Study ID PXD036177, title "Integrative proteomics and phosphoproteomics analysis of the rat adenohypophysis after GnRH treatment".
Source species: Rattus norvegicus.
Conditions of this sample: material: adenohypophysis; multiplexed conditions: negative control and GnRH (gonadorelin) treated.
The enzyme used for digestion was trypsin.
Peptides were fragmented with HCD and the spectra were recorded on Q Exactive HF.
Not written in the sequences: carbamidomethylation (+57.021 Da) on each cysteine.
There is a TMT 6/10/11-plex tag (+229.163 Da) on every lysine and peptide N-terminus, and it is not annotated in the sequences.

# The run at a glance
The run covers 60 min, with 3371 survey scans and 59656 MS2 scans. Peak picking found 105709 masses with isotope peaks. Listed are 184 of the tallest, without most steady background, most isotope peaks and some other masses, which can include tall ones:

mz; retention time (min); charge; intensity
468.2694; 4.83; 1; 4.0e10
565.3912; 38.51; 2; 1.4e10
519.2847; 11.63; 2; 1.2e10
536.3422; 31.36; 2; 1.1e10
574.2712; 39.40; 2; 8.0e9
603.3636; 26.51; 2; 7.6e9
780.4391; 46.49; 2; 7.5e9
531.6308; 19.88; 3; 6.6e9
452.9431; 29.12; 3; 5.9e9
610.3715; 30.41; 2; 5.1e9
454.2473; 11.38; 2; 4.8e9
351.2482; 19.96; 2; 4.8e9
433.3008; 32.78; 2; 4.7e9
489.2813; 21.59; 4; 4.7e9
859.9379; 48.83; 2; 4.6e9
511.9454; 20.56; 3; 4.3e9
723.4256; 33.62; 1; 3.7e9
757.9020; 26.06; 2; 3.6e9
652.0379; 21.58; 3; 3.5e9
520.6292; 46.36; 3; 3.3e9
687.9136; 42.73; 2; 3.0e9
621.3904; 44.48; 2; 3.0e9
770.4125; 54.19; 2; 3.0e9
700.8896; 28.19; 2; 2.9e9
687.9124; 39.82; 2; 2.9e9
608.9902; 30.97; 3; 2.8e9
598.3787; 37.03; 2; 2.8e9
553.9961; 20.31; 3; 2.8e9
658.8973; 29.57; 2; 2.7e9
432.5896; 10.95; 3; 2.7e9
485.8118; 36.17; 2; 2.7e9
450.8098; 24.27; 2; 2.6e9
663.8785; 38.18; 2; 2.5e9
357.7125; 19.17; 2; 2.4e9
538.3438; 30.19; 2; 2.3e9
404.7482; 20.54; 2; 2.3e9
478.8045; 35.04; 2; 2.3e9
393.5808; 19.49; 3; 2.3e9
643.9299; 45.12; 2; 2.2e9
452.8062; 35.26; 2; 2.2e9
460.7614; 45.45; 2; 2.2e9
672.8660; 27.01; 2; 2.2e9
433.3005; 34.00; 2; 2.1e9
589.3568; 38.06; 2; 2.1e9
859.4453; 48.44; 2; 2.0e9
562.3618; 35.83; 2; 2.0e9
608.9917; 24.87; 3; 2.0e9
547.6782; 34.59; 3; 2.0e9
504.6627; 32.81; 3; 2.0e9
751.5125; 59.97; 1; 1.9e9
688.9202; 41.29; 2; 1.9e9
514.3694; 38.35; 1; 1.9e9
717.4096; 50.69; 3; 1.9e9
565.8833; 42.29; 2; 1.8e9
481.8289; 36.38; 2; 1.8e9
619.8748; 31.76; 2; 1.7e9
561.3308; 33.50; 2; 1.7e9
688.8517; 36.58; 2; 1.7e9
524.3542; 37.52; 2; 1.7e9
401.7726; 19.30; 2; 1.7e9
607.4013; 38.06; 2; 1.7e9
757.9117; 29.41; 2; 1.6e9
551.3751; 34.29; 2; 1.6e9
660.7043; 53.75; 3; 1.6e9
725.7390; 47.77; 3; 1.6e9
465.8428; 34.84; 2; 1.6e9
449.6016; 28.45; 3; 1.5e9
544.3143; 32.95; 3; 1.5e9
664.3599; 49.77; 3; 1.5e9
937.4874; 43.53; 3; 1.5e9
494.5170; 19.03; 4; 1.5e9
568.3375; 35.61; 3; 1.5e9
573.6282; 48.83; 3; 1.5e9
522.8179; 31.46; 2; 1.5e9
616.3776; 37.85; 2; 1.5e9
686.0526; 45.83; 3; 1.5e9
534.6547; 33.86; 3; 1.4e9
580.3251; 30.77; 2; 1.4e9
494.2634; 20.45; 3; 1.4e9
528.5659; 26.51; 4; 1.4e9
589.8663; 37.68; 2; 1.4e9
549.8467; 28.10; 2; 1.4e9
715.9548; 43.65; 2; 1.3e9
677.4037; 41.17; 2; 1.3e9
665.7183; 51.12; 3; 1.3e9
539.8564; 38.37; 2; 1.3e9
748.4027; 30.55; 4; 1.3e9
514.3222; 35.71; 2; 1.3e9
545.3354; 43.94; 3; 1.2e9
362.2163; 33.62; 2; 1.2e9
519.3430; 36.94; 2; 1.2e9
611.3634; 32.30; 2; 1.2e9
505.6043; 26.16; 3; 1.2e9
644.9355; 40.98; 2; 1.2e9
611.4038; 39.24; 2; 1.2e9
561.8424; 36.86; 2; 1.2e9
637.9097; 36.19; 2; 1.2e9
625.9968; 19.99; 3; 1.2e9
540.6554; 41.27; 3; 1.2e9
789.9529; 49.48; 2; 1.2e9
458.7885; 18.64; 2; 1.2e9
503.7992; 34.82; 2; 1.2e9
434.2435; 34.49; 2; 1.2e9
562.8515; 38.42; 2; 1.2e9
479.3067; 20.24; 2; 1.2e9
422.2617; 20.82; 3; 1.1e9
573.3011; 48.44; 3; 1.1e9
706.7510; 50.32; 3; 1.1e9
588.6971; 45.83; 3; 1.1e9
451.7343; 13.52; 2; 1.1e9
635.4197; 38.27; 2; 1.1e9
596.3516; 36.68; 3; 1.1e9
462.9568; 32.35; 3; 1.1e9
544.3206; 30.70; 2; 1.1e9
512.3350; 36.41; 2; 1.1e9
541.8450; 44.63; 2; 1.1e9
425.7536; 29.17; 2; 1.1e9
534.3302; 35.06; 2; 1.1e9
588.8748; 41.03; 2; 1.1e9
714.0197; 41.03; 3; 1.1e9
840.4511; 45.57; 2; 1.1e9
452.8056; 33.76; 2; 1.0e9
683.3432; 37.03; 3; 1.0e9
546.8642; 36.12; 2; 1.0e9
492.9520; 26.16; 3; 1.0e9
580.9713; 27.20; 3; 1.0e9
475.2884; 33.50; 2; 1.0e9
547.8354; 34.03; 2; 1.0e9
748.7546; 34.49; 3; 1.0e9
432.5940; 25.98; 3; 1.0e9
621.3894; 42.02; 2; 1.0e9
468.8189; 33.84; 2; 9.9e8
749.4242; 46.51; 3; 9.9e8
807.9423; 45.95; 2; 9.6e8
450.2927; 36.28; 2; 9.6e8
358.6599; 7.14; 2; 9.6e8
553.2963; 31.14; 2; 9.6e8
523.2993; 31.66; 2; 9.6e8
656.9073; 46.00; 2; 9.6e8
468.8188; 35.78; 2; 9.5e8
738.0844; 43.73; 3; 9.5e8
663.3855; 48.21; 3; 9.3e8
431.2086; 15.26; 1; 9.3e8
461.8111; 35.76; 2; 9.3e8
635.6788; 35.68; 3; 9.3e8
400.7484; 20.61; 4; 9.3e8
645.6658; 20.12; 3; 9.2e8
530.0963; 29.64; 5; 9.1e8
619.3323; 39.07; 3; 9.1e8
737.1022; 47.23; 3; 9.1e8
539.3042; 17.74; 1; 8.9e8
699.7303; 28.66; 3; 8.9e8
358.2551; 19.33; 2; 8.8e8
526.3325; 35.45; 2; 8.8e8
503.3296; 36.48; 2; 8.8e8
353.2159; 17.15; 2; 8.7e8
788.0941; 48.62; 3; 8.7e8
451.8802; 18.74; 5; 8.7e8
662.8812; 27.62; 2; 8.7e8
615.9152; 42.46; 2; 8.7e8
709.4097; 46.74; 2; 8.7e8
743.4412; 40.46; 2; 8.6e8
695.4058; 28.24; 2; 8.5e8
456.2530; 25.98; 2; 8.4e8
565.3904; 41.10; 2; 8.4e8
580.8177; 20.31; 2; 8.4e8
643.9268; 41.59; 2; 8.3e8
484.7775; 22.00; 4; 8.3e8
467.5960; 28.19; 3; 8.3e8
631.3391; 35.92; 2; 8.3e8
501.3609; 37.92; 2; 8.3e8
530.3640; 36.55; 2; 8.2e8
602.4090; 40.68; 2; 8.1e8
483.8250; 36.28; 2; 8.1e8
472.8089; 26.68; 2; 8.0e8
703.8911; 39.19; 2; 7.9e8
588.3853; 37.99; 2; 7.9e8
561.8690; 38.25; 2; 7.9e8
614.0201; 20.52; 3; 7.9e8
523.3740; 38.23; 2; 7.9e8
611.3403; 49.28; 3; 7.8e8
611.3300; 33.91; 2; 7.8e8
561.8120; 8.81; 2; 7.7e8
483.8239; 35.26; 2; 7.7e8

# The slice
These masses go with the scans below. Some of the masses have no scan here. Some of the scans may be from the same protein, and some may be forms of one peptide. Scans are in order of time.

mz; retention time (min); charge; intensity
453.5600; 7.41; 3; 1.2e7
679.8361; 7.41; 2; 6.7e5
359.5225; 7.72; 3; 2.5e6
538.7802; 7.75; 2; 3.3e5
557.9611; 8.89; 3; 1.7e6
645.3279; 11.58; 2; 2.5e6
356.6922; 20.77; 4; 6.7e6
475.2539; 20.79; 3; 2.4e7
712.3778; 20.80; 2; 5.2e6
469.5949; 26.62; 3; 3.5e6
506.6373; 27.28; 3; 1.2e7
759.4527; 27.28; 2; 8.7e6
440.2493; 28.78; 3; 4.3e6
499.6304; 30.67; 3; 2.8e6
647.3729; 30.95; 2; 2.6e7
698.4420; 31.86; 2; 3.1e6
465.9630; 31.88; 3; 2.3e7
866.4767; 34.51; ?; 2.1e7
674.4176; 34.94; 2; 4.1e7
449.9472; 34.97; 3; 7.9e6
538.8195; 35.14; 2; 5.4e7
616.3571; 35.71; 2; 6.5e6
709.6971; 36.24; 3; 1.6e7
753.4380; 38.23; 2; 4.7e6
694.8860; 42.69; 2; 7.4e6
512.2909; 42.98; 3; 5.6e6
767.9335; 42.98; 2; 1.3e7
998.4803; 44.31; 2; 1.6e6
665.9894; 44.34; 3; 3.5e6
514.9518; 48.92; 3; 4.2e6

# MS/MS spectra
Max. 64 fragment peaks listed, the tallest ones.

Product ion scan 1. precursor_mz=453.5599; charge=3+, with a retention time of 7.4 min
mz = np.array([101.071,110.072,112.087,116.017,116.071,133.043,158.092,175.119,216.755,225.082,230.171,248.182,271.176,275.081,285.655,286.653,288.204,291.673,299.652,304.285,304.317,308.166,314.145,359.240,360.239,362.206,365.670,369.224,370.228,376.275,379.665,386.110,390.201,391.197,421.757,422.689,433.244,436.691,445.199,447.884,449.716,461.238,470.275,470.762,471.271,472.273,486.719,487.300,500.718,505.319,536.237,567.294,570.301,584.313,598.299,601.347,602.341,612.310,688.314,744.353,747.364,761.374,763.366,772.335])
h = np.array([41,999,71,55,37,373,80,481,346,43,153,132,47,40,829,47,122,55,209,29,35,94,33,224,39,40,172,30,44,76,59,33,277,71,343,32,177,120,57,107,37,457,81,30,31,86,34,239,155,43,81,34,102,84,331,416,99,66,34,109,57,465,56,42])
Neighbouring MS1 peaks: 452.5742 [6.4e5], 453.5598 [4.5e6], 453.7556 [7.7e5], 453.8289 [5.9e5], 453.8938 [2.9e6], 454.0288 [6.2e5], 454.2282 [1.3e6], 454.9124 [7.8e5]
Possible sequences:
* CAHCNQAIR: 0.99
Fragment matches: imm Q at 101.071 | imm H at 110.072 | imm R-NH3 at 112.087 | imm C(cam) at 133.043 | y1-NH3 at 158.092 | y1 at 175.119 | whole tag at 230.171 | y2-NH3 at 271.176 | int CN at 275.081 | y2 at 288.204 | b3^2+ at 299.652 | int NQA at 314.145 | y3 at 359.240 | a1 at 362.206 | b4^2+ at 379.665 | b1 at 390.201 | a2 at 433.244 | b5^2+ at 436.691 | precursor-NH3^3+ at 447.884 | y7^2+ at 449.716 | b2 at 461.238 | y4-NH3 at 470.275 | y4 at 487.300 | b6^2+ at 500.718 | b7^2+ at 536.237 | a3 at 570.301 | y5-NH3 at 584.313 | b3 at 598.299 | y5 at 601.347 | y6-NH3 at 744.353 | y6 at 761.374

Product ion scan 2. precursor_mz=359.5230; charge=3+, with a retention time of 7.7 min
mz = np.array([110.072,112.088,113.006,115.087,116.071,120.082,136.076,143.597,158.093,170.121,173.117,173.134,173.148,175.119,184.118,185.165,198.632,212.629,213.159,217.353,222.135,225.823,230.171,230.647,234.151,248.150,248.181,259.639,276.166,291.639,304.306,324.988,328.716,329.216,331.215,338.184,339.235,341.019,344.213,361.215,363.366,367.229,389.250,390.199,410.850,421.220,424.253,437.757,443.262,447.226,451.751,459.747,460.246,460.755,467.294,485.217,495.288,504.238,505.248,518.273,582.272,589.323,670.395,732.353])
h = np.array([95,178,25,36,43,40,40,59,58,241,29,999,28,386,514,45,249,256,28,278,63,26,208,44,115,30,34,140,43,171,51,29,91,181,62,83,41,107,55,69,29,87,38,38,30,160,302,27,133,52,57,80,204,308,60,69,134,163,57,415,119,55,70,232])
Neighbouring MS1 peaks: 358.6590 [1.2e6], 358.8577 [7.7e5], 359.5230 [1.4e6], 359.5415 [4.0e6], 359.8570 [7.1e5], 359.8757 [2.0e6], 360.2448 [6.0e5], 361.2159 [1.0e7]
Possible sequences:
* HGAPM[Oxidation]YR: 0.99
Fragment matches: imm H at 110.072 | imm R-NH3 at 112.088 | imm Y at 136.076 | y1-NH3 at 158.093 | y1 at 175.119 | b1^2+ at 184.118 | b2^2+ at 212.629 | whole tag at 230.171 | b3^2+ at 248.150 | y4-CH4SO^2+ at 259.639 | y4^2+ at 291.639 | y2 at 338.184 | a1 at 339.235 | b1 at 367.229 | y3-CH4SO at 421.220 | b2 at 424.253 | a3 at 467.294 | y3 at 485.217 | b3 at 495.288 | y4-CH4SO at 518.273 | y4 at 582.272

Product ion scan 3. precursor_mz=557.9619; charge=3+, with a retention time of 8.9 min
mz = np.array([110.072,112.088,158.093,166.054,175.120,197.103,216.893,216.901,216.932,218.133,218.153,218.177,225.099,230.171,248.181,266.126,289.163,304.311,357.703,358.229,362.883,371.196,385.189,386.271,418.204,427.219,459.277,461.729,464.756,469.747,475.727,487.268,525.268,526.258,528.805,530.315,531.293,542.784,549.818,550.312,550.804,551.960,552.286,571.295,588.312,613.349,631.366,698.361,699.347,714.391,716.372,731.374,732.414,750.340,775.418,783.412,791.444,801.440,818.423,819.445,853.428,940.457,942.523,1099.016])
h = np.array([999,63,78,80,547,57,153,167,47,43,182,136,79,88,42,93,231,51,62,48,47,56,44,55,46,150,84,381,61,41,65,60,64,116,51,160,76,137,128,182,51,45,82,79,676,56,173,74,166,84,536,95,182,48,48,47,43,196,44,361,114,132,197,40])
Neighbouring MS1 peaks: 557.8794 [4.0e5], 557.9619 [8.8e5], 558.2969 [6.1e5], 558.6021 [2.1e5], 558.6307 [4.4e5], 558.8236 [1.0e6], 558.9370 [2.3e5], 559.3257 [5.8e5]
Possible sequences:
* QTATTSHQGLENR: 0.99
Fragment matches: imm H at 110.072 | imm R-NH3 at 112.088 | y1-NH3 at 158.093 | y1 at 175.120 | int SH-CO at 197.103 | int SH at 225.099 | whole tag at 230.171 | int HQ at 266.126 | y2 at 289.163 | b1 at 358.229 | y3 at 418.204 | y7^2+ at 427.219 | b2 at 459.277 | y8-H2O^2+ at 461.729 | b7-H2O^2+ at 469.747 | b3 at 530.315 | y4 at 531.293 | b8^2+ at 542.784 | precursor-H2O^3+ at 551.960 | precursor-NH3^3+ at 552.286 | b9^2+ at 571.295 | y5 at 588.312 | b4-H2O at 613.349 | b4 at 631.366 | y6-H2O at 698.361 | y6-NH3 at 699.347 | y6 at 716.372 | b5 at 732.414 | a6 at 791.444 | b6-H2O at 801.440 | b6 at 819.445 | y7 at 853.428 | y8 at 940.457

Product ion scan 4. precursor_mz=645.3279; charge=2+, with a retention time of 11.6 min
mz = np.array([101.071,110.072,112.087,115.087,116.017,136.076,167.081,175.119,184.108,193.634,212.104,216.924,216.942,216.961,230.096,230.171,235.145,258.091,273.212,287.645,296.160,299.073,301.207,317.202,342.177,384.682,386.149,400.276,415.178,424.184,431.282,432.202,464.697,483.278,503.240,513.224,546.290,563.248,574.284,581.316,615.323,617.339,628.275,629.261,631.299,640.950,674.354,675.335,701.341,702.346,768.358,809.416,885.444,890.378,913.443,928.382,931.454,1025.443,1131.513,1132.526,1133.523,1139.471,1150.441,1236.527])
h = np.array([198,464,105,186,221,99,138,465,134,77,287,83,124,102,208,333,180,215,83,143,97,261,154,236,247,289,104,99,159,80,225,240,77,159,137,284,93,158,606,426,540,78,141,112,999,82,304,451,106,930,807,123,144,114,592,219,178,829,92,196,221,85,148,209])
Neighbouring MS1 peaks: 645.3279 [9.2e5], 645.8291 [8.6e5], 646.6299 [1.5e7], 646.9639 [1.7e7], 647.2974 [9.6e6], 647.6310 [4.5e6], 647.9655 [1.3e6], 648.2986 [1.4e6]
Possible sequences:
* AVCDQGAPSR: 0.99
Fragment matches: imm Q at 101.071 | imm R-NH3 at 112.087 | y1 at 175.119 | whole tag at 230.171 | a1 at 273.212 | b1 at 301.207 | y3-NH3 at 342.177 | b2 at 400.276 | y6 at 615.323 | b4 at 675.335 | y8 at 890.378 | b7-H2O at 913.443 | b7 at 931.454

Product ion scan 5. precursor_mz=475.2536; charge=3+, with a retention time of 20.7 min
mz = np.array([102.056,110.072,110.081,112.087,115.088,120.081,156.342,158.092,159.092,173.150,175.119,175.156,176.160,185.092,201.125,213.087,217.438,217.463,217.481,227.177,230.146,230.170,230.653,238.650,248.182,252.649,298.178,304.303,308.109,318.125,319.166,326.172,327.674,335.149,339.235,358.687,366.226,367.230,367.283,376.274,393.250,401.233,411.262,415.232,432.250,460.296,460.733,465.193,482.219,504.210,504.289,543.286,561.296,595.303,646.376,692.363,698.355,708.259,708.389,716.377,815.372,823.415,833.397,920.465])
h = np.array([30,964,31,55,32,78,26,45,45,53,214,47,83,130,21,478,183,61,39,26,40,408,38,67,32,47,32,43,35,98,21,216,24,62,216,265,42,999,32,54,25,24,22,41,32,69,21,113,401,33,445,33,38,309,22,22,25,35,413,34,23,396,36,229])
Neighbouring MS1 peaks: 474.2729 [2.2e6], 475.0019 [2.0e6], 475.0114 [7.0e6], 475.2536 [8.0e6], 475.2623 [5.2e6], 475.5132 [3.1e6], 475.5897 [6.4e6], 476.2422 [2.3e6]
Possible sequences:
* HHPDLIFCR: 0.99
Fragment matches: imm H at 110.072 | imm R-NH3 at 112.087 | imm F at 120.081 | y1-NH3 at 158.092 | y1 at 175.119 | int PD-CO at 185.092 | int PD at 213.087 | int LI at 227.177 | whole tag at 230.170 | b2^2+ at 252.649 | int FC at 308.109 | y2-NH3 at 318.125 | int PDL at 326.172 | y2 at 335.149 | a1 at 339.235 | b4^2+ at 358.687 | b1 at 367.230 | b5^2+ at 415.232 | y7^2+ at 460.733 | y3-NH3 at 465.193 | y3 at 482.219 | b2 at 504.289 | y4 at 595.303 | b4-H2O at 698.355 | y5 at 708.389 | b4 at 716.377 | y6 at 823.415 | y7 at 920.465

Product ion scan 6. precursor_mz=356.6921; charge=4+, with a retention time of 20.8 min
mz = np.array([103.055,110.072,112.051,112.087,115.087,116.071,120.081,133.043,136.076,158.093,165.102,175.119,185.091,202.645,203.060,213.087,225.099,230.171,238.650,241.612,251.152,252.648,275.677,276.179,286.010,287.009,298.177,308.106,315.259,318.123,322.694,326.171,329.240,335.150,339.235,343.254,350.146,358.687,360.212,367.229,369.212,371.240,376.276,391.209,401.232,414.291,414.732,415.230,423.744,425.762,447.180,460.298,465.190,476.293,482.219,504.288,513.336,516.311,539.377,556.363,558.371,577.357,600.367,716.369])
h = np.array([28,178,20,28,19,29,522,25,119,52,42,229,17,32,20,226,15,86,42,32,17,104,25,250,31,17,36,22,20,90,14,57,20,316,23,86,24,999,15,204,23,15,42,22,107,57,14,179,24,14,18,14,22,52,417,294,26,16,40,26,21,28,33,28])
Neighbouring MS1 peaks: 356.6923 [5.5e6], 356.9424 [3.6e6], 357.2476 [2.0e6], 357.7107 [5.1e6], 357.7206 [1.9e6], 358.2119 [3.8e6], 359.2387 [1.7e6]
Same neutral mass as scan 5, at another charge and at about the same time. Shared peaks include that scan's b2, b2^2+, b4, b4^2+, b5^2+, y1, y2 and y3.
Possible sequences:
* HHPDLIFCR: 0.99
Fragment matches: imm H at 110.072 | imm R-NH3 at 112.087 | imm F at 120.081 | imm C(cam) at 133.043 | y1-NH3 at 158.093 | y1 at 175.119 | int PD-CO at 185.091 | int PD at 213.087 | whole tag at 230.171 | y3^2+ at 241.612 | b2^2+ at 252.648 | int FC at 308.106 | y2-NH3 at 318.123 | int PDL at 326.171 | y2 at 335.150 | a1 at 339.235 | int HPD at 350.146 | b4^2+ at 358.687 | b1 at 367.229 | b5^2+ at 415.230 | y3-NH3 at 465.190 | a2 at 476.293 | y3 at 482.219 | b2 at 504.288 | b4 at 716.369

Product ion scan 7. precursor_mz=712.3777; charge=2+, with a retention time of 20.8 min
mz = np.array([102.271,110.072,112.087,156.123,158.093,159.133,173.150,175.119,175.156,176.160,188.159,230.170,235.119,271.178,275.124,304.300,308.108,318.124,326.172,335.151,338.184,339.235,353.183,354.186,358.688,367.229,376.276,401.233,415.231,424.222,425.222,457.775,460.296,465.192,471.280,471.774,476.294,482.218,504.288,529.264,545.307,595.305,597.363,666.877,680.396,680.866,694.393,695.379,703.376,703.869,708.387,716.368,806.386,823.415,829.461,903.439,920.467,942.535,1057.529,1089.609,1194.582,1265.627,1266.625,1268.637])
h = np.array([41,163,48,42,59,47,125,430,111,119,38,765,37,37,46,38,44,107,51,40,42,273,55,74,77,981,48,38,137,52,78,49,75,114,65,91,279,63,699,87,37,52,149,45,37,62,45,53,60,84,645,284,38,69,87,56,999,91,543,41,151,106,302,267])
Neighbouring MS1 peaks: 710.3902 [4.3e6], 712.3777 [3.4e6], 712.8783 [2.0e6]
Same neutral mass as scan 6, at another charge and at about the same time. Recurring here: scan 6's b1, b2, b4, b4^2+, b5^2+, y1, y2 and y3.
Possible sequences:
* HHPDLIFCR: 0.99
Fragment matches: imm H at 110.072 | imm R-NH3 at 112.087 | y1-NH3 at 158.093 | y1 at 175.119 | whole tag at 230.170 | int HP at 235.119 | int FC at 308.108 | y2-NH3 at 318.124 | int PDL at 326.172 | y2 at 335.151 | a1 at 339.235 | b4^2+ at 358.688 | b1 at 367.229 | b5^2+ at 415.231 | y3-NH3 at 465.192 | b6^2+ at 471.774 | a2 at 476.294 | y3 at 482.218 | b2 at 504.288 | y8^2+ at 529.264 | b7^2+ at 545.307 | y4 at 595.305 | precursor-H2O^2+ at 703.376 | precursor-NH3^2+ at 703.869 | y5 at 708.387 | b4 at 716.368 | y6-NH3 at 806.386 | y6 at 823.415 | b5 at 829.461 | y7-NH3 at 903.439 | y7 at 920.467 | b6 at 942.535 | y8 at 1057.529 | b7 at 1089.609

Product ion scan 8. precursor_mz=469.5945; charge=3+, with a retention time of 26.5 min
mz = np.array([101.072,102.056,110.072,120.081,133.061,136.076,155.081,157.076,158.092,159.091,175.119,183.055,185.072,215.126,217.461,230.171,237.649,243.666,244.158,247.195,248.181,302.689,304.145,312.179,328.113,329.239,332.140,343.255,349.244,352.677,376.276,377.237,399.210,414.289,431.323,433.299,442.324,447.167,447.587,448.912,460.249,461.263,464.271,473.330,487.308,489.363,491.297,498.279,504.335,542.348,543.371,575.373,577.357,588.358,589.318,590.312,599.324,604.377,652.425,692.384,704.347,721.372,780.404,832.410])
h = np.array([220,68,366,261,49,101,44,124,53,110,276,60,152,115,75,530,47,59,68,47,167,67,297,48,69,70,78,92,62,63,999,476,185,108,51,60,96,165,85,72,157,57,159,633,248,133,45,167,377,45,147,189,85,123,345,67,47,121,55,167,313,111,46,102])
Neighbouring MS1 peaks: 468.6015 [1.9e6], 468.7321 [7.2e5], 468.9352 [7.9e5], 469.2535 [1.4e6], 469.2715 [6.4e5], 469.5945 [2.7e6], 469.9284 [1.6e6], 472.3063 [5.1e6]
Possible sequences:
* FPDDQAQK: 0.99
Fragment matches: imm Q at 101.072 | imm F at 120.081 | whole tag at 230.171 | y2-NH3^2+ at 244.158 | int PDD at 328.113 | a1 at 349.244 | y1 at 376.276 | b1 at 377.237 | y2-NH3 at 487.308 | y2 at 504.335 | y3 at 575.373 | b3 at 589.318 | b4 at 704.347 | b5 at 832.410
Likely interfering peptide: FSLDSQVSHR (3+, m/z 468.92): y1 at 175.119 | y2 at 312.179 | y3 at 399.210 | b2 at 464.271 | y4 at 498.279 | b3 at 577.357 | b4 at 692.384

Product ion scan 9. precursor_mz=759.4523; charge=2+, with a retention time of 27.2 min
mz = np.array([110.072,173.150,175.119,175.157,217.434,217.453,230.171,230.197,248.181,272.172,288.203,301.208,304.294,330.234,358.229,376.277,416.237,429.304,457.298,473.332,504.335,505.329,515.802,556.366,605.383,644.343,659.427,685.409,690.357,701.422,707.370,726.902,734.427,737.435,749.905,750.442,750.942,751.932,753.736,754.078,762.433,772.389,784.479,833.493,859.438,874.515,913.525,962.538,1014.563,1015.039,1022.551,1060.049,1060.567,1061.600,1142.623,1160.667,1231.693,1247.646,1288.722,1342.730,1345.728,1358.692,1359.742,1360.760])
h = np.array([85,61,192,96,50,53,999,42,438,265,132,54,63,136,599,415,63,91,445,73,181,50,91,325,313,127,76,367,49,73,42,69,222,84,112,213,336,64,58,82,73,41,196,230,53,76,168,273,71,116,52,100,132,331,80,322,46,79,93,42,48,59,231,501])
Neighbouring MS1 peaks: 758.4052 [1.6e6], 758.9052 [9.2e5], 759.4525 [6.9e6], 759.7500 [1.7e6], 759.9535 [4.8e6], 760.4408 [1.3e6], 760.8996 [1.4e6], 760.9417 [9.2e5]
Possible sequences:
* QVVEVETQK: 0.99
Fragment matches: whole tag at 230.171 | a1 at 330.234 | b1 at 358.229 | y1 at 376.277 | a2 at 429.304 | b2 at 457.298 | y2 at 504.335 | b3 at 556.366 | y3 at 605.383 | b4 at 685.409 | y4 at 734.427 | precursor-H2O^2+ at 750.442 | precursor-NH3^2+ at 750.942 | b5 at 784.479 | y5 at 833.493 | b6 at 913.525 | y6 at 962.538 | b7 at 1014.563 | y7 at 1061.600 | b8 at 1142.623 | y8 at 1160.667
Likely interfering peptide: ADIDQSPVSK (2+, m/z 759.44): b2 at 416.237 | b4 at 644.343 | y4 at 659.427 | b6 at 859.438 | y6 at 874.515

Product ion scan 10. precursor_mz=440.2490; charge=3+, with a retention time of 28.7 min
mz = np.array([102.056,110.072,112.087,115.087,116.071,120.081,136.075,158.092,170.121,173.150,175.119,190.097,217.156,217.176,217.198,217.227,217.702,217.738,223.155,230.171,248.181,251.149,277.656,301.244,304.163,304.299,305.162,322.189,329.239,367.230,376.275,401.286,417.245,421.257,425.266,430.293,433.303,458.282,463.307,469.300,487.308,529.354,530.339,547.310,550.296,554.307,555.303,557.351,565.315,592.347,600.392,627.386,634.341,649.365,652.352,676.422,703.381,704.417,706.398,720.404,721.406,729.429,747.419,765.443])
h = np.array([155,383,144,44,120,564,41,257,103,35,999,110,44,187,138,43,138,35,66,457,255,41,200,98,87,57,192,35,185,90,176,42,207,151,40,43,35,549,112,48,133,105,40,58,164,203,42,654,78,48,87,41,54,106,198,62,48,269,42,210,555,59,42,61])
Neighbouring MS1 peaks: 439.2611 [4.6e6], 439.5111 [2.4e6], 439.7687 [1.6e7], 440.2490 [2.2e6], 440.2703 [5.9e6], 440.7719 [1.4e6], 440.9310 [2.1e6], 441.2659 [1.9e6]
Possible sequences:
* TFSSLHIER: 0.99
Fragment matches: imm E at 102.056 | imm H at 110.072 | imm R-NH3 at 112.087 | imm F at 120.081 | y1-NH3 at 158.092 | y1 at 175.119 | whole tag at 230.171 | y4^2+ at 277.656 | y2 at 304.163 | y3 at 417.245 | b3-H2O at 547.310 | y4 at 554.307 | b3 at 565.315 | b4-H2O at 634.341 | b4 at 652.352 | b5-H2O at 747.419 | b5 at 765.443

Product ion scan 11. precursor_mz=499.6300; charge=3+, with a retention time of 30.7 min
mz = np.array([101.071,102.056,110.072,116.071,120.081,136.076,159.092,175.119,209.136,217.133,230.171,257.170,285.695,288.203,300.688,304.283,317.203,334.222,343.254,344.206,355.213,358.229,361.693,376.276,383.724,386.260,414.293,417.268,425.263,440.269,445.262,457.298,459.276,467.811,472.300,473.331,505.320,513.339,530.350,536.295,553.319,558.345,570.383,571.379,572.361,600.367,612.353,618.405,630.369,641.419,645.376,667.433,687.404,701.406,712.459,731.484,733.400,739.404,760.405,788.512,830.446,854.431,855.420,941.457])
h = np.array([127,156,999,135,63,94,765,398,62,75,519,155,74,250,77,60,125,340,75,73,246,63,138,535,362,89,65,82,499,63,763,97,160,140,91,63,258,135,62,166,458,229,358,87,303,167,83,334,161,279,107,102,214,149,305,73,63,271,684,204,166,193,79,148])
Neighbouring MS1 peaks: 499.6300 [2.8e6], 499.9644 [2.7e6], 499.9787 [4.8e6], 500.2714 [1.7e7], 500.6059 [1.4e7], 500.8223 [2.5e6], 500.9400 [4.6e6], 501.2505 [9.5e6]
Possible sequences:
* IEASAEPPKP: 0.99
Fragment matches: imm E at 102.056 | y1 at 116.071 | whole tag at 230.171 | y3^2+ at 285.695 | y4^2+ at 334.222 | b1 at 343.254 | b2 at 472.300 | y2 at 473.331 | y3 at 570.383 | b4-H2O at 612.353 | b4 at 630.369 | y4 at 667.433 | b5 at 701.406 | b6 at 830.446
Likely interfering peptide: GAVLAAVSSHK (3+, m/z 499.98): b2 at 358.229 | y1 at 376.276 | b3 at 457.298 | y2 at 513.339 | y3 at 600.367 | b5 at 641.419 | y4 at 687.404 | b6 at 712.459

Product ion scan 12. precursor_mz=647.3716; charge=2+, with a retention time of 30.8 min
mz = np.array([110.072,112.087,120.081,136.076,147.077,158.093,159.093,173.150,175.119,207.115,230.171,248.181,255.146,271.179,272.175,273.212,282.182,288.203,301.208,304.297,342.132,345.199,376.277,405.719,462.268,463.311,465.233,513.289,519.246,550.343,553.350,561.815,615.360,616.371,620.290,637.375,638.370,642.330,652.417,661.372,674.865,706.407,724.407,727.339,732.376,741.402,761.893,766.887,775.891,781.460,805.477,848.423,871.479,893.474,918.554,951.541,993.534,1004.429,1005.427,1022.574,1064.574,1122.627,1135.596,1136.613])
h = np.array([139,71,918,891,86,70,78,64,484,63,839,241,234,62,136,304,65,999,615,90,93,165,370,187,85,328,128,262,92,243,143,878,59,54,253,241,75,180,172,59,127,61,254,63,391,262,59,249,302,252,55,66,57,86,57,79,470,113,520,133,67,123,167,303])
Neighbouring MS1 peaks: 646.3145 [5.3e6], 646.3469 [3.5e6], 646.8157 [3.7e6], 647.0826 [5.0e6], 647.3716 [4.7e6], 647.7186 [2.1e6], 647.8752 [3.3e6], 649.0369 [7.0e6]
Possible sequences:
* APDEVPLAPR: 0.99
Fragment matches: imm R-NH3 at 112.087 | y1-NH3 at 158.093 | y1 at 175.119 | whole tag at 230.171 | y2-NH3 at 255.146 | y2 at 272.175 | a1 at 273.212 | int PLA at 282.182 | b1 at 301.208 | int PDE at 342.132 | b3 at 513.289 | y5 at 553.350 | precursor-H2O^2+ at 638.370 | b4 at 642.330 | y6 at 652.417 | b5 at 741.402 | y7 at 781.460 | b7 at 951.541 | y9 at 993.534 | b8 at 1022.574
Likely interfering peptide: KYQEDPEDSYFSSSSK (4+, m/z 646.83): y1 at 376.277 | y2 at 463.311 | y3 at 550.343 | y4 at 637.375 | y5 at 724.407 | y6 at 871.479 | b5 at 1122.627

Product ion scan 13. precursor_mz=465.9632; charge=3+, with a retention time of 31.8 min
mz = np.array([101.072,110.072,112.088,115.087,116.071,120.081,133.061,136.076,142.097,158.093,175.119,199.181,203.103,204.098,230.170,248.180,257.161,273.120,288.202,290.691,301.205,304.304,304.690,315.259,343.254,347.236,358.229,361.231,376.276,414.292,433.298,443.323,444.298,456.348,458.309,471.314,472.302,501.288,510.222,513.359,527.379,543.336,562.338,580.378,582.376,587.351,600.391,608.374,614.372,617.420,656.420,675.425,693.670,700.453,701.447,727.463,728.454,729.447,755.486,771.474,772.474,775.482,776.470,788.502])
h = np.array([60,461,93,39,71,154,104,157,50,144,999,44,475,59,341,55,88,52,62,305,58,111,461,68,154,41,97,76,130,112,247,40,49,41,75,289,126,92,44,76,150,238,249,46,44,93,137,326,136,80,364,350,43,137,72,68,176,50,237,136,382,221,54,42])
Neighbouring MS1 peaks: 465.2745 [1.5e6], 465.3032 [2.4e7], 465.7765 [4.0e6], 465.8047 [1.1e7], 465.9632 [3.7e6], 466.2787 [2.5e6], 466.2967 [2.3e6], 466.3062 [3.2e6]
Possible sequences:
* QIHILEGK: 0.99
Fragment matches: imm Q at 101.072 | imm H at 110.072 | whole tag at 230.170 | b3^2+ at 304.690 | b1 at 358.229 | b4^2+ at 361.231 | y1 at 376.276 | y2 at 433.298 | a2 at 443.323 | b2 at 471.314 | y3 at 562.338 | a3 at 580.378 | b3 at 608.374 | y4 at 675.425 | y5 at 788.502

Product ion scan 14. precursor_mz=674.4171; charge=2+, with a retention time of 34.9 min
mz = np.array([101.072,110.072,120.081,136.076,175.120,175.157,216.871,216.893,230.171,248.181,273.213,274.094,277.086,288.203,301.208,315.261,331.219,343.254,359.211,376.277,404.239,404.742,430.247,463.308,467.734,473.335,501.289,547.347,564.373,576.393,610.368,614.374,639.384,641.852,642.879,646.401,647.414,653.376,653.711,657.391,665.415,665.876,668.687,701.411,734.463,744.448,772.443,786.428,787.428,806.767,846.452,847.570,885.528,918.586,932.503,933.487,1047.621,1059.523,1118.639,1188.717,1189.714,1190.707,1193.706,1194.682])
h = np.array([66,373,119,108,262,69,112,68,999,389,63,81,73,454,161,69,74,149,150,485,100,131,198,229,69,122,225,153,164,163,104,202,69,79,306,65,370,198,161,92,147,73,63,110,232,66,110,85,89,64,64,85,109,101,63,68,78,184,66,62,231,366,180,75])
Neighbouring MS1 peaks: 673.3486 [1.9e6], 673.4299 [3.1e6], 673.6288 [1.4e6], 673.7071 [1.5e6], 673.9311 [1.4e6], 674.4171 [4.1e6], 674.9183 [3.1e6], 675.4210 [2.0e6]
Possible sequences:
* AEAISALSK: 0.99
Fragment matches: whole tag at 230.171 | a1 at 273.213 | b1 at 301.208 | y1 at 376.277 | b2 at 430.247 | y2 at 463.308 | b3 at 501.289 | y3 at 576.393 | b4 at 614.374 | precursor-H2O^2+ at 665.415 | b5 at 701.411 | y5 at 734.463 | a6 at 744.448 | b6 at 772.443 | b7 at 885.528 | y7 at 918.586 | y8 at 1047.621

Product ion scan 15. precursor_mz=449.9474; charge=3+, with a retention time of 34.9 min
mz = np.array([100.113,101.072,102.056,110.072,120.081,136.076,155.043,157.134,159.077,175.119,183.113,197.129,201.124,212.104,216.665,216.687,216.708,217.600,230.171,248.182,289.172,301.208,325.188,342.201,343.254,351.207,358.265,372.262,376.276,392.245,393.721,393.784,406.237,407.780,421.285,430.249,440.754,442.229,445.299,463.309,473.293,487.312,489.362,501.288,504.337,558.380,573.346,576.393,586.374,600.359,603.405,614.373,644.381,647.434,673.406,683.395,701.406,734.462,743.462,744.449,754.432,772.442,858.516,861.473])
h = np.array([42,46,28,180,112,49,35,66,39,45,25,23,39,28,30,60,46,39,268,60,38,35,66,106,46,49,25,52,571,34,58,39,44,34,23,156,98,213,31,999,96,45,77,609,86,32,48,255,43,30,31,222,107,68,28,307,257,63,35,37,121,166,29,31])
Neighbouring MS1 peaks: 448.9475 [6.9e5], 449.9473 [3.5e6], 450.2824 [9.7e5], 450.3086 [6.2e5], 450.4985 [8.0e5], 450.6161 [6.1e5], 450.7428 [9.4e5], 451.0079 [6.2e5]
The same neutral mass as scan 14, at another charge and at about the same time. Recurring here: scan 14's b3, b4, b5, b6, y1, y2, y3 and y5.
Possible sequences:
* AEAISALSK: 0.99
Fragment matches: imm E at 102.056 | int SA at 159.077 | int IS-H2O at 183.113 | int IS at 201.124 | whole tag at 230.171 | b1 at 301.208 | y1-H2O at 358.265 | y1 at 376.276 | b2 at 430.249 | y2-H2O at 445.299 | y2 at 463.309 | a3 at 473.293 | b3 at 501.288 | y3-H2O at 558.380 | y3 at 576.393 | a4 at 586.374 | b4 at 614.373 | y4 at 647.434 | a5 at 673.406 | b5-H2O at 683.395 | b5 at 701.406 | y5 at 734.462 | a6 at 744.449 | b6-H2O at 754.432 | b6 at 772.442

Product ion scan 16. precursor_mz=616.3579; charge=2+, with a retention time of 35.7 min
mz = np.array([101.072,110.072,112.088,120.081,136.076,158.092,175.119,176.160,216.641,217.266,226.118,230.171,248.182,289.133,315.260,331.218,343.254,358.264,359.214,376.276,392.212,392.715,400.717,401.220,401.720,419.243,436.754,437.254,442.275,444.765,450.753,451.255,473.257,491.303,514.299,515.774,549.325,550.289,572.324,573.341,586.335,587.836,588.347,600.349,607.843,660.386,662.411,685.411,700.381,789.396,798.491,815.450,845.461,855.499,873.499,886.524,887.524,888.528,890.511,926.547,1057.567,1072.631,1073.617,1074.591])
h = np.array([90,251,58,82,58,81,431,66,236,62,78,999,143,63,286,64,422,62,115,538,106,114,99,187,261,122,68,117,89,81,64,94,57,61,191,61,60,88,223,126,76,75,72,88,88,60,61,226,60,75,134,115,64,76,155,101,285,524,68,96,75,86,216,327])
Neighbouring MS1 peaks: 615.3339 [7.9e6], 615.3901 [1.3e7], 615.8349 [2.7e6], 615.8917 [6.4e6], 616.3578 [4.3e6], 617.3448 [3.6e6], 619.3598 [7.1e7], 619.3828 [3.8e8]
Possible sequences:
* ENVILQMR: 0.99
Fragment matches: imm Q at 101.072 | imm R-NH3 at 112.088 | y1-NH3 at 158.092 | y1 at 175.119 | whole tag at 230.171 | y2-NH3 at 289.133 | a1 at 331.218 | b1 at 359.214 | y7^2+ at 437.254 | b2 at 473.257 | b3 at 572.324 | precursor-NH3^2+ at 607.843 | y5 at 660.386 | b4 at 685.411 | b5 at 798.491 | y7 at 873.499 | b6 at 926.547

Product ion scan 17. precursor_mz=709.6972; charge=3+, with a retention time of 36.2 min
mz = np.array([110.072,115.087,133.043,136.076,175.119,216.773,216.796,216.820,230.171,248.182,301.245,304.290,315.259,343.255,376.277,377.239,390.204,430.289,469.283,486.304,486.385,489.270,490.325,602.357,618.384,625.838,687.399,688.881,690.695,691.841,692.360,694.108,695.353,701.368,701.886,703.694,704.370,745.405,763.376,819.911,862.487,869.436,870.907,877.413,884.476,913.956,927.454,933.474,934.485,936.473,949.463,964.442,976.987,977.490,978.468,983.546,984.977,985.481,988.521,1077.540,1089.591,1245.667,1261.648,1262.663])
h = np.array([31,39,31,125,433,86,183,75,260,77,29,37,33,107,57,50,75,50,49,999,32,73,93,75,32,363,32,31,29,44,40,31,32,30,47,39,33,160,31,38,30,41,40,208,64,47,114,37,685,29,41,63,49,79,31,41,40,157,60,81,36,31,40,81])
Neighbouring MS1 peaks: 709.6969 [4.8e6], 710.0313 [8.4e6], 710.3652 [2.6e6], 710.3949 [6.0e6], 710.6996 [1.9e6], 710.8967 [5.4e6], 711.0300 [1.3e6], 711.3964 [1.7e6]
Possible sequences:
* CVICDSYVRPCTLVR: 0.99
Fragment matches: imm C(cam) at 133.043 | imm Y at 136.076 | y1 at 175.119 | whole tag at 230.171 | b1 at 390.204 | b2 at 489.270 | b3 at 602.357 | y10^2+ at 625.838 | b9^2+ at 691.841 | precursor-H2O^3+ at 703.694 | y6 at 745.405 | y12^2+ at 763.376 | y13^2+ at 819.911 | y14^2+ at 869.436 | b12^2+ at 870.907 | b5 at 877.413 | y7-NH3 at 884.476 | b13^2+ at 927.454 | b6 at 964.442 | b14^2+ at 976.987 | b14^2+ isotope at 977.490 | y8-NH3 at 983.546
Likely interfering peptide: LFQSNDPTLR (2+, m/z 710.40): y4 at 486.304 | b2 at 490.325 | b3 at 618.384 | b6 at 934.485 | y9 at 1077.540 | b9 at 1245.667

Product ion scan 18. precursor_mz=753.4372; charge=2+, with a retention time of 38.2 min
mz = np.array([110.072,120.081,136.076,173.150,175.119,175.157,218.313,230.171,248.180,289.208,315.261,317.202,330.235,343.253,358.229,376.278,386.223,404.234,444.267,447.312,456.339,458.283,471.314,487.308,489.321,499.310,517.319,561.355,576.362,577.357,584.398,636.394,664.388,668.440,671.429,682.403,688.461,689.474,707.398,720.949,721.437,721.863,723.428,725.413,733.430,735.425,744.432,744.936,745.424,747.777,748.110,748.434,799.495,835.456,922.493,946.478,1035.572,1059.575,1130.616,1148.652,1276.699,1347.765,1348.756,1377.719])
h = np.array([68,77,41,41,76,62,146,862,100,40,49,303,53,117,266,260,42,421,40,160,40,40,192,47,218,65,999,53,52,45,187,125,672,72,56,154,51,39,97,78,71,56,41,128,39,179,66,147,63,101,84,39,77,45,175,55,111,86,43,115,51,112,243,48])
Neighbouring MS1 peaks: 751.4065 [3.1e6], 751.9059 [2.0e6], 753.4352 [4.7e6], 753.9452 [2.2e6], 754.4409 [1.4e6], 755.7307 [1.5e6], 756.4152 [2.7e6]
Possible sequences:
* QLLSQMEAK: 0.90
Fragment matches: whole tag at 230.171 | a1 at 330.235 | b1 at 358.229 | y1 at 376.278 | y2 at 447.312 | b2 at 471.314 | y3 at 576.362 | b3 at 584.398 | b4 at 671.429 | y4 at 707.398 | precursor-H2O^2+ at 744.432 | precursor-NH3^2+ at 744.936 | b5 at 799.495 | y5 at 835.456 | y6 at 922.493 | y7 at 1035.572 | b7 at 1059.575 | b8 at 1130.616 | y8 at 1148.652

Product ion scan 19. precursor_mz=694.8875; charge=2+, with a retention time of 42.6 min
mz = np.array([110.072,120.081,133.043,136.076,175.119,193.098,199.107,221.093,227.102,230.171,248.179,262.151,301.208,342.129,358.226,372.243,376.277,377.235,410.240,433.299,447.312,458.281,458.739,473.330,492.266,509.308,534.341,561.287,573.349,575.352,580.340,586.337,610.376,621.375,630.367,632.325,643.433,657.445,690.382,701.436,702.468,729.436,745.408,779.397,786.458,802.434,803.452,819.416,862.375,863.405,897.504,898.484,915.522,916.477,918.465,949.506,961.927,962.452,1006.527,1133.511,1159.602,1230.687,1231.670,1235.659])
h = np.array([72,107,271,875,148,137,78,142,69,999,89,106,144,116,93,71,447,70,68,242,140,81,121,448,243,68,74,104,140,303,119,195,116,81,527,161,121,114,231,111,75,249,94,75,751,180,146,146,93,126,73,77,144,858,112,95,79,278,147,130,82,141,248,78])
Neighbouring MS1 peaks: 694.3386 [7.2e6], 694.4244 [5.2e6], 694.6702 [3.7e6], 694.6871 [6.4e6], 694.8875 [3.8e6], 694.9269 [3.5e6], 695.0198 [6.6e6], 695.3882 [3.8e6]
Possible sequences: unidentified
A peptide near this m/z would explain some peaks: ETLGVGYGCPEDSLISR (3+, m/z 694.69): y1 at 175.119 | y2 at 262.151 | y5 at 575.352 | b4 at 630.367 | y6 at 690.382 | b5 at 729.436 | b6 at 786.458 | y7 at 819.416 | y8 at 916.477

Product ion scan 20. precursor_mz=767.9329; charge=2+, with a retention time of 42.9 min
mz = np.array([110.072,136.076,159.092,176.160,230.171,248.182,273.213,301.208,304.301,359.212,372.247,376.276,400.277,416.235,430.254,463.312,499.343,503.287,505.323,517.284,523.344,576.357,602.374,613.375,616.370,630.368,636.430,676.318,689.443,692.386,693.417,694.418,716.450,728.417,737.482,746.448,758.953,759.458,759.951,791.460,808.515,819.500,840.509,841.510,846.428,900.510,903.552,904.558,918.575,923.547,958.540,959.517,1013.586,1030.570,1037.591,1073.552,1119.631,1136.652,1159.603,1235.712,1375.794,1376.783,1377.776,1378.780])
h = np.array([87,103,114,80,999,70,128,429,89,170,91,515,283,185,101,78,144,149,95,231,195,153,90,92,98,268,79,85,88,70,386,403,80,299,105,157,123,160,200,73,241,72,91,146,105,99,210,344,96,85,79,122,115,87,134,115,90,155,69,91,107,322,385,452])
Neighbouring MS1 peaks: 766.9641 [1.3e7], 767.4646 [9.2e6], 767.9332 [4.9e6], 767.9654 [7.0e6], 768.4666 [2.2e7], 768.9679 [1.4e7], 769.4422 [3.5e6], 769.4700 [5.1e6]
Possible sequences:
* ADMEGLIAEK: 0.99
Fragment matches: whole tag at 230.171 | a1 at 273.213 | b1 at 301.208 | y1 at 376.276 | b2 at 416.235 | y2 at 505.323 | y3 at 576.357 | b4 at 676.318 | y4 at 689.443 | b6 at 846.428 | b7 at 959.517 | y8 at 1119.631 | b9 at 1159.603
Likely interfering peptide: AVVNDATIFK (2+, m/z 768.47): b2 at 400.277 | b3 at 499.343 | y2 at 523.344 | y3 at 636.430 | b5 at 728.417 | y4 at 737.482 | y5 at 808.515 | y6 at 923.547 | b8 at 1013.586 | y7 at 1037.591 | y8 at 1136.652

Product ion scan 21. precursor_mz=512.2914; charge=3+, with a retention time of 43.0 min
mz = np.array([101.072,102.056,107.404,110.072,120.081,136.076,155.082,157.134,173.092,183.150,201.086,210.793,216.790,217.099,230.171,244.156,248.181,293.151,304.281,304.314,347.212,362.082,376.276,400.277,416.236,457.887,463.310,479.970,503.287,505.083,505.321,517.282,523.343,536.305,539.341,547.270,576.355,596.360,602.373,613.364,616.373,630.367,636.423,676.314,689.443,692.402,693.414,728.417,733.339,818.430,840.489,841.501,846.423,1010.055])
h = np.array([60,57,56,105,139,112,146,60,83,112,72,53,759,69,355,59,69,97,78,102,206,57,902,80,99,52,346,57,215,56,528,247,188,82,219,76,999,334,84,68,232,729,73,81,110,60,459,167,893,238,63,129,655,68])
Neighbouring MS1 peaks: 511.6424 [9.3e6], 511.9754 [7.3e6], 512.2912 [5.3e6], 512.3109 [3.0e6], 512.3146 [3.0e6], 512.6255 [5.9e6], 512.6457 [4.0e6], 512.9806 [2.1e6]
Same neutral mass as scan 20, at another charge and at about the same time. Shared peaks include that scan's b2, b4, b6, y1, y2, y3 and y4.
Possible sequences:
* ADMEGLIAEK: 0.99
Fragment matches: imm E at 102.056 | whole tag at 230.171 | y2-H2O^2+ at 244.156 | y1 at 376.276 | b2 at 416.236 | y2 at 505.321 | b3 at 547.270 | y3 at 576.355 | b4 at 676.314 | y4 at 689.443 | b5 at 733.339 | a6 at 818.430 | b6 at 846.423

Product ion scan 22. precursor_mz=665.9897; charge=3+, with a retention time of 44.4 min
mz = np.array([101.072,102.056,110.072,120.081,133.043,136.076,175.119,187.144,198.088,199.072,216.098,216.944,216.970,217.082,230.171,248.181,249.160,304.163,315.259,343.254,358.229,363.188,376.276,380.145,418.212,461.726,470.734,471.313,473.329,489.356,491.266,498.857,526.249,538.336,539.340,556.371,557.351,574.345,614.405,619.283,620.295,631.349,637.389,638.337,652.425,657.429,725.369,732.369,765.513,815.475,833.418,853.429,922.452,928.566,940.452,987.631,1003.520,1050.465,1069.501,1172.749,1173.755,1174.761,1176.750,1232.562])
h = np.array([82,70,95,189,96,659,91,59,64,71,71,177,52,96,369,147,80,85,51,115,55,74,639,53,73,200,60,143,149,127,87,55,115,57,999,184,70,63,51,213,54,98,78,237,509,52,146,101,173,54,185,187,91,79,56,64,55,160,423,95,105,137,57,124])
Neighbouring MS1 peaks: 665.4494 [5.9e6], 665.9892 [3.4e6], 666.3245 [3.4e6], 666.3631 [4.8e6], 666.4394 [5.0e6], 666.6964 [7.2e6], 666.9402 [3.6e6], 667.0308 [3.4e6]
Possible sequences:
* QICSCDGLTIWEER: 0.90
Fragment matches: imm Q at 101.072 | imm E at 102.056 | imm C(cam) at 133.043 | y1 at 175.119 | whole tag at 230.171 | y2 at 304.163 | b1 at 358.229 | b2 at 471.313 | y4 at 619.283 | b3 at 631.349 | y5 at 732.369 | y6 at 833.418 | y8 at 1003.520 | b7 at 1050.465
Likely interfering peptide: SSSFSQSEYLIYK (3+, m/z 666.36): y1 at 376.276 | b3 at 491.266 | y2 at 539.340 | b4 at 638.337 | y3 at 652.425 | b5 at 725.369 | y4 at 765.513 | b6 at 853.429 | y5 at 928.566 | b7 at 940.452 | b8 at 1069.501 | b9 at 1232.562

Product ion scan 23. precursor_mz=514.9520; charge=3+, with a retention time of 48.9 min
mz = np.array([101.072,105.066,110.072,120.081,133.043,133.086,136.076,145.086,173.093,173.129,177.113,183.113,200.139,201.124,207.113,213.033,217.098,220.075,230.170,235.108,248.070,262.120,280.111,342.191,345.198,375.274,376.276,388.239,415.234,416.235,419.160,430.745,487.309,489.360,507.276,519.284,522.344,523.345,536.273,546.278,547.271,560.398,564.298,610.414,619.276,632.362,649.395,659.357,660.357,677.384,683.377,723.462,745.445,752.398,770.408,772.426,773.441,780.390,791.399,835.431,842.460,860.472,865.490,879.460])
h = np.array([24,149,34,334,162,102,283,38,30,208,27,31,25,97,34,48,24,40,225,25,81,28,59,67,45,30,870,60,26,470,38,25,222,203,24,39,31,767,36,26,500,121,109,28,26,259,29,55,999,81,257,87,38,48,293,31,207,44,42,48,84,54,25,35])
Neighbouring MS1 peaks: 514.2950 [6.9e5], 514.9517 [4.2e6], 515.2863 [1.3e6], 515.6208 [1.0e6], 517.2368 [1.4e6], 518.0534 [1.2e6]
Possible sequences:
* EMVALSFCK: 0.45
* EMVASLFCK: 0.05
The peaks leave doubt about the order of one residue pair.
Fragment matches (best match): imm F at 120.081 | imm C(cam) at 133.043 | whole tag at 230.170 | y3^2+ at 342.191 | y1 at 376.276 | y2-NH3 at 519.284 | a4 at 632.362 | b4 at 660.357 | y3 at 683.377 | a5 at 745.445 | y4-H2O at 752.398 | y4 at 770.408 | b5 at 773.441 | b6-H2O at 842.460 | b6 at 860.472 | y5-H2O at 865.490

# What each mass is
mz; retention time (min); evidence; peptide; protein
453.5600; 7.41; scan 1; CAHCNQAIR; Pdlim5
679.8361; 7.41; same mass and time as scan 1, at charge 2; CAHCNQAIR; Pdlim5
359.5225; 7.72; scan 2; HGAPM[Oxidation]YR; Slc35b2
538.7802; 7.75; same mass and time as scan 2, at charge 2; HGAPM[Oxidation]YR; Slc35b2
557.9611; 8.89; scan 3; QTATTSHQGLENR; Poli
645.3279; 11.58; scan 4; AVCDQGAPSR; Poli
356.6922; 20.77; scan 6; HHPDLIFCR; Phf5a
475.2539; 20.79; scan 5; HHPDLIFCR; Phf5a
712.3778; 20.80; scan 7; HHPDLIFCR; Phf5a
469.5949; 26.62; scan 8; FPDDQAQK; Golga4
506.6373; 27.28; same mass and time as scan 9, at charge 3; QVVEVETQK; Golga4
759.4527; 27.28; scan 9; QVVEVETQK; Golga4
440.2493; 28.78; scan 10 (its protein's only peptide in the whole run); TFSSLHIER; Alg5 (rests on one peptide)
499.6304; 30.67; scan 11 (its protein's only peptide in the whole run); IEASAEPPKP; Ogfr (rests on one peptide)
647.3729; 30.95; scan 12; APDEVPLAPR; Slc35b2
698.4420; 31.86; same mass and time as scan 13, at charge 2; QIHILEGK; Golga4
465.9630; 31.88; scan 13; QIHILEGK; Golga4
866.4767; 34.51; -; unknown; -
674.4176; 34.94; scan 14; AEAISALSK; Golga4
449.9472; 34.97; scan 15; AEAISALSK; Golga4
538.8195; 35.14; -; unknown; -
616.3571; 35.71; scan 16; ENVILQMR; Golga4
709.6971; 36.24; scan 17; CVICDSYVRPCTLVR; Phf5a
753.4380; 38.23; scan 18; QLLSQMEAK; Golga4
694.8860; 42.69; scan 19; unknown; -
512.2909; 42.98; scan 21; ADMEGLIAEK; Golga4
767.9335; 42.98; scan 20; ADMEGLIAEK; Golga4
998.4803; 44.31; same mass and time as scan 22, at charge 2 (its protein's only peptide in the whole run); QICSCDGLTIWEER; Ccs (rests on one peptide)
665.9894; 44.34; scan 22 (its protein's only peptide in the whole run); QICSCDGLTIWEER; Ccs (rests on one peptide)
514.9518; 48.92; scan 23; EMVALSFCK (only a guess); -

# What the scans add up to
- Scans 2 and 12: 2 peptides of Adenosine 3'-phospho 5'-phosphosulfate transporter 1 (Slc35b2, F7FLA1). These scans cover residues 89-98 and 180-186 of its 432 residues.
- Scans 3 and 4: 2 peptides of DNA polymerase iota (Poli, A0A8I6AJS8). These scans cover residues 34-43 and 673-685 of its 788 residues.
- Scans 5, 6, 7 and 17: 2 peptides of PHD finger-like domain-containing protein 5A (Phf5a, P83871). These scans cover residues 4-12 and 30-44 of its 110 residues.
- Scans 8, 9, 13, 14, 15, 16, 18, 20 and 21: 7 peptides of Golgin subfamily A member 4 (Golga4, Q5U4E6). These scans cover residues 887-895, 952-959, 1352-1361, 1434-1442, 1687-1695, 1720-1727 and 2235-2242 of its 2259 residues.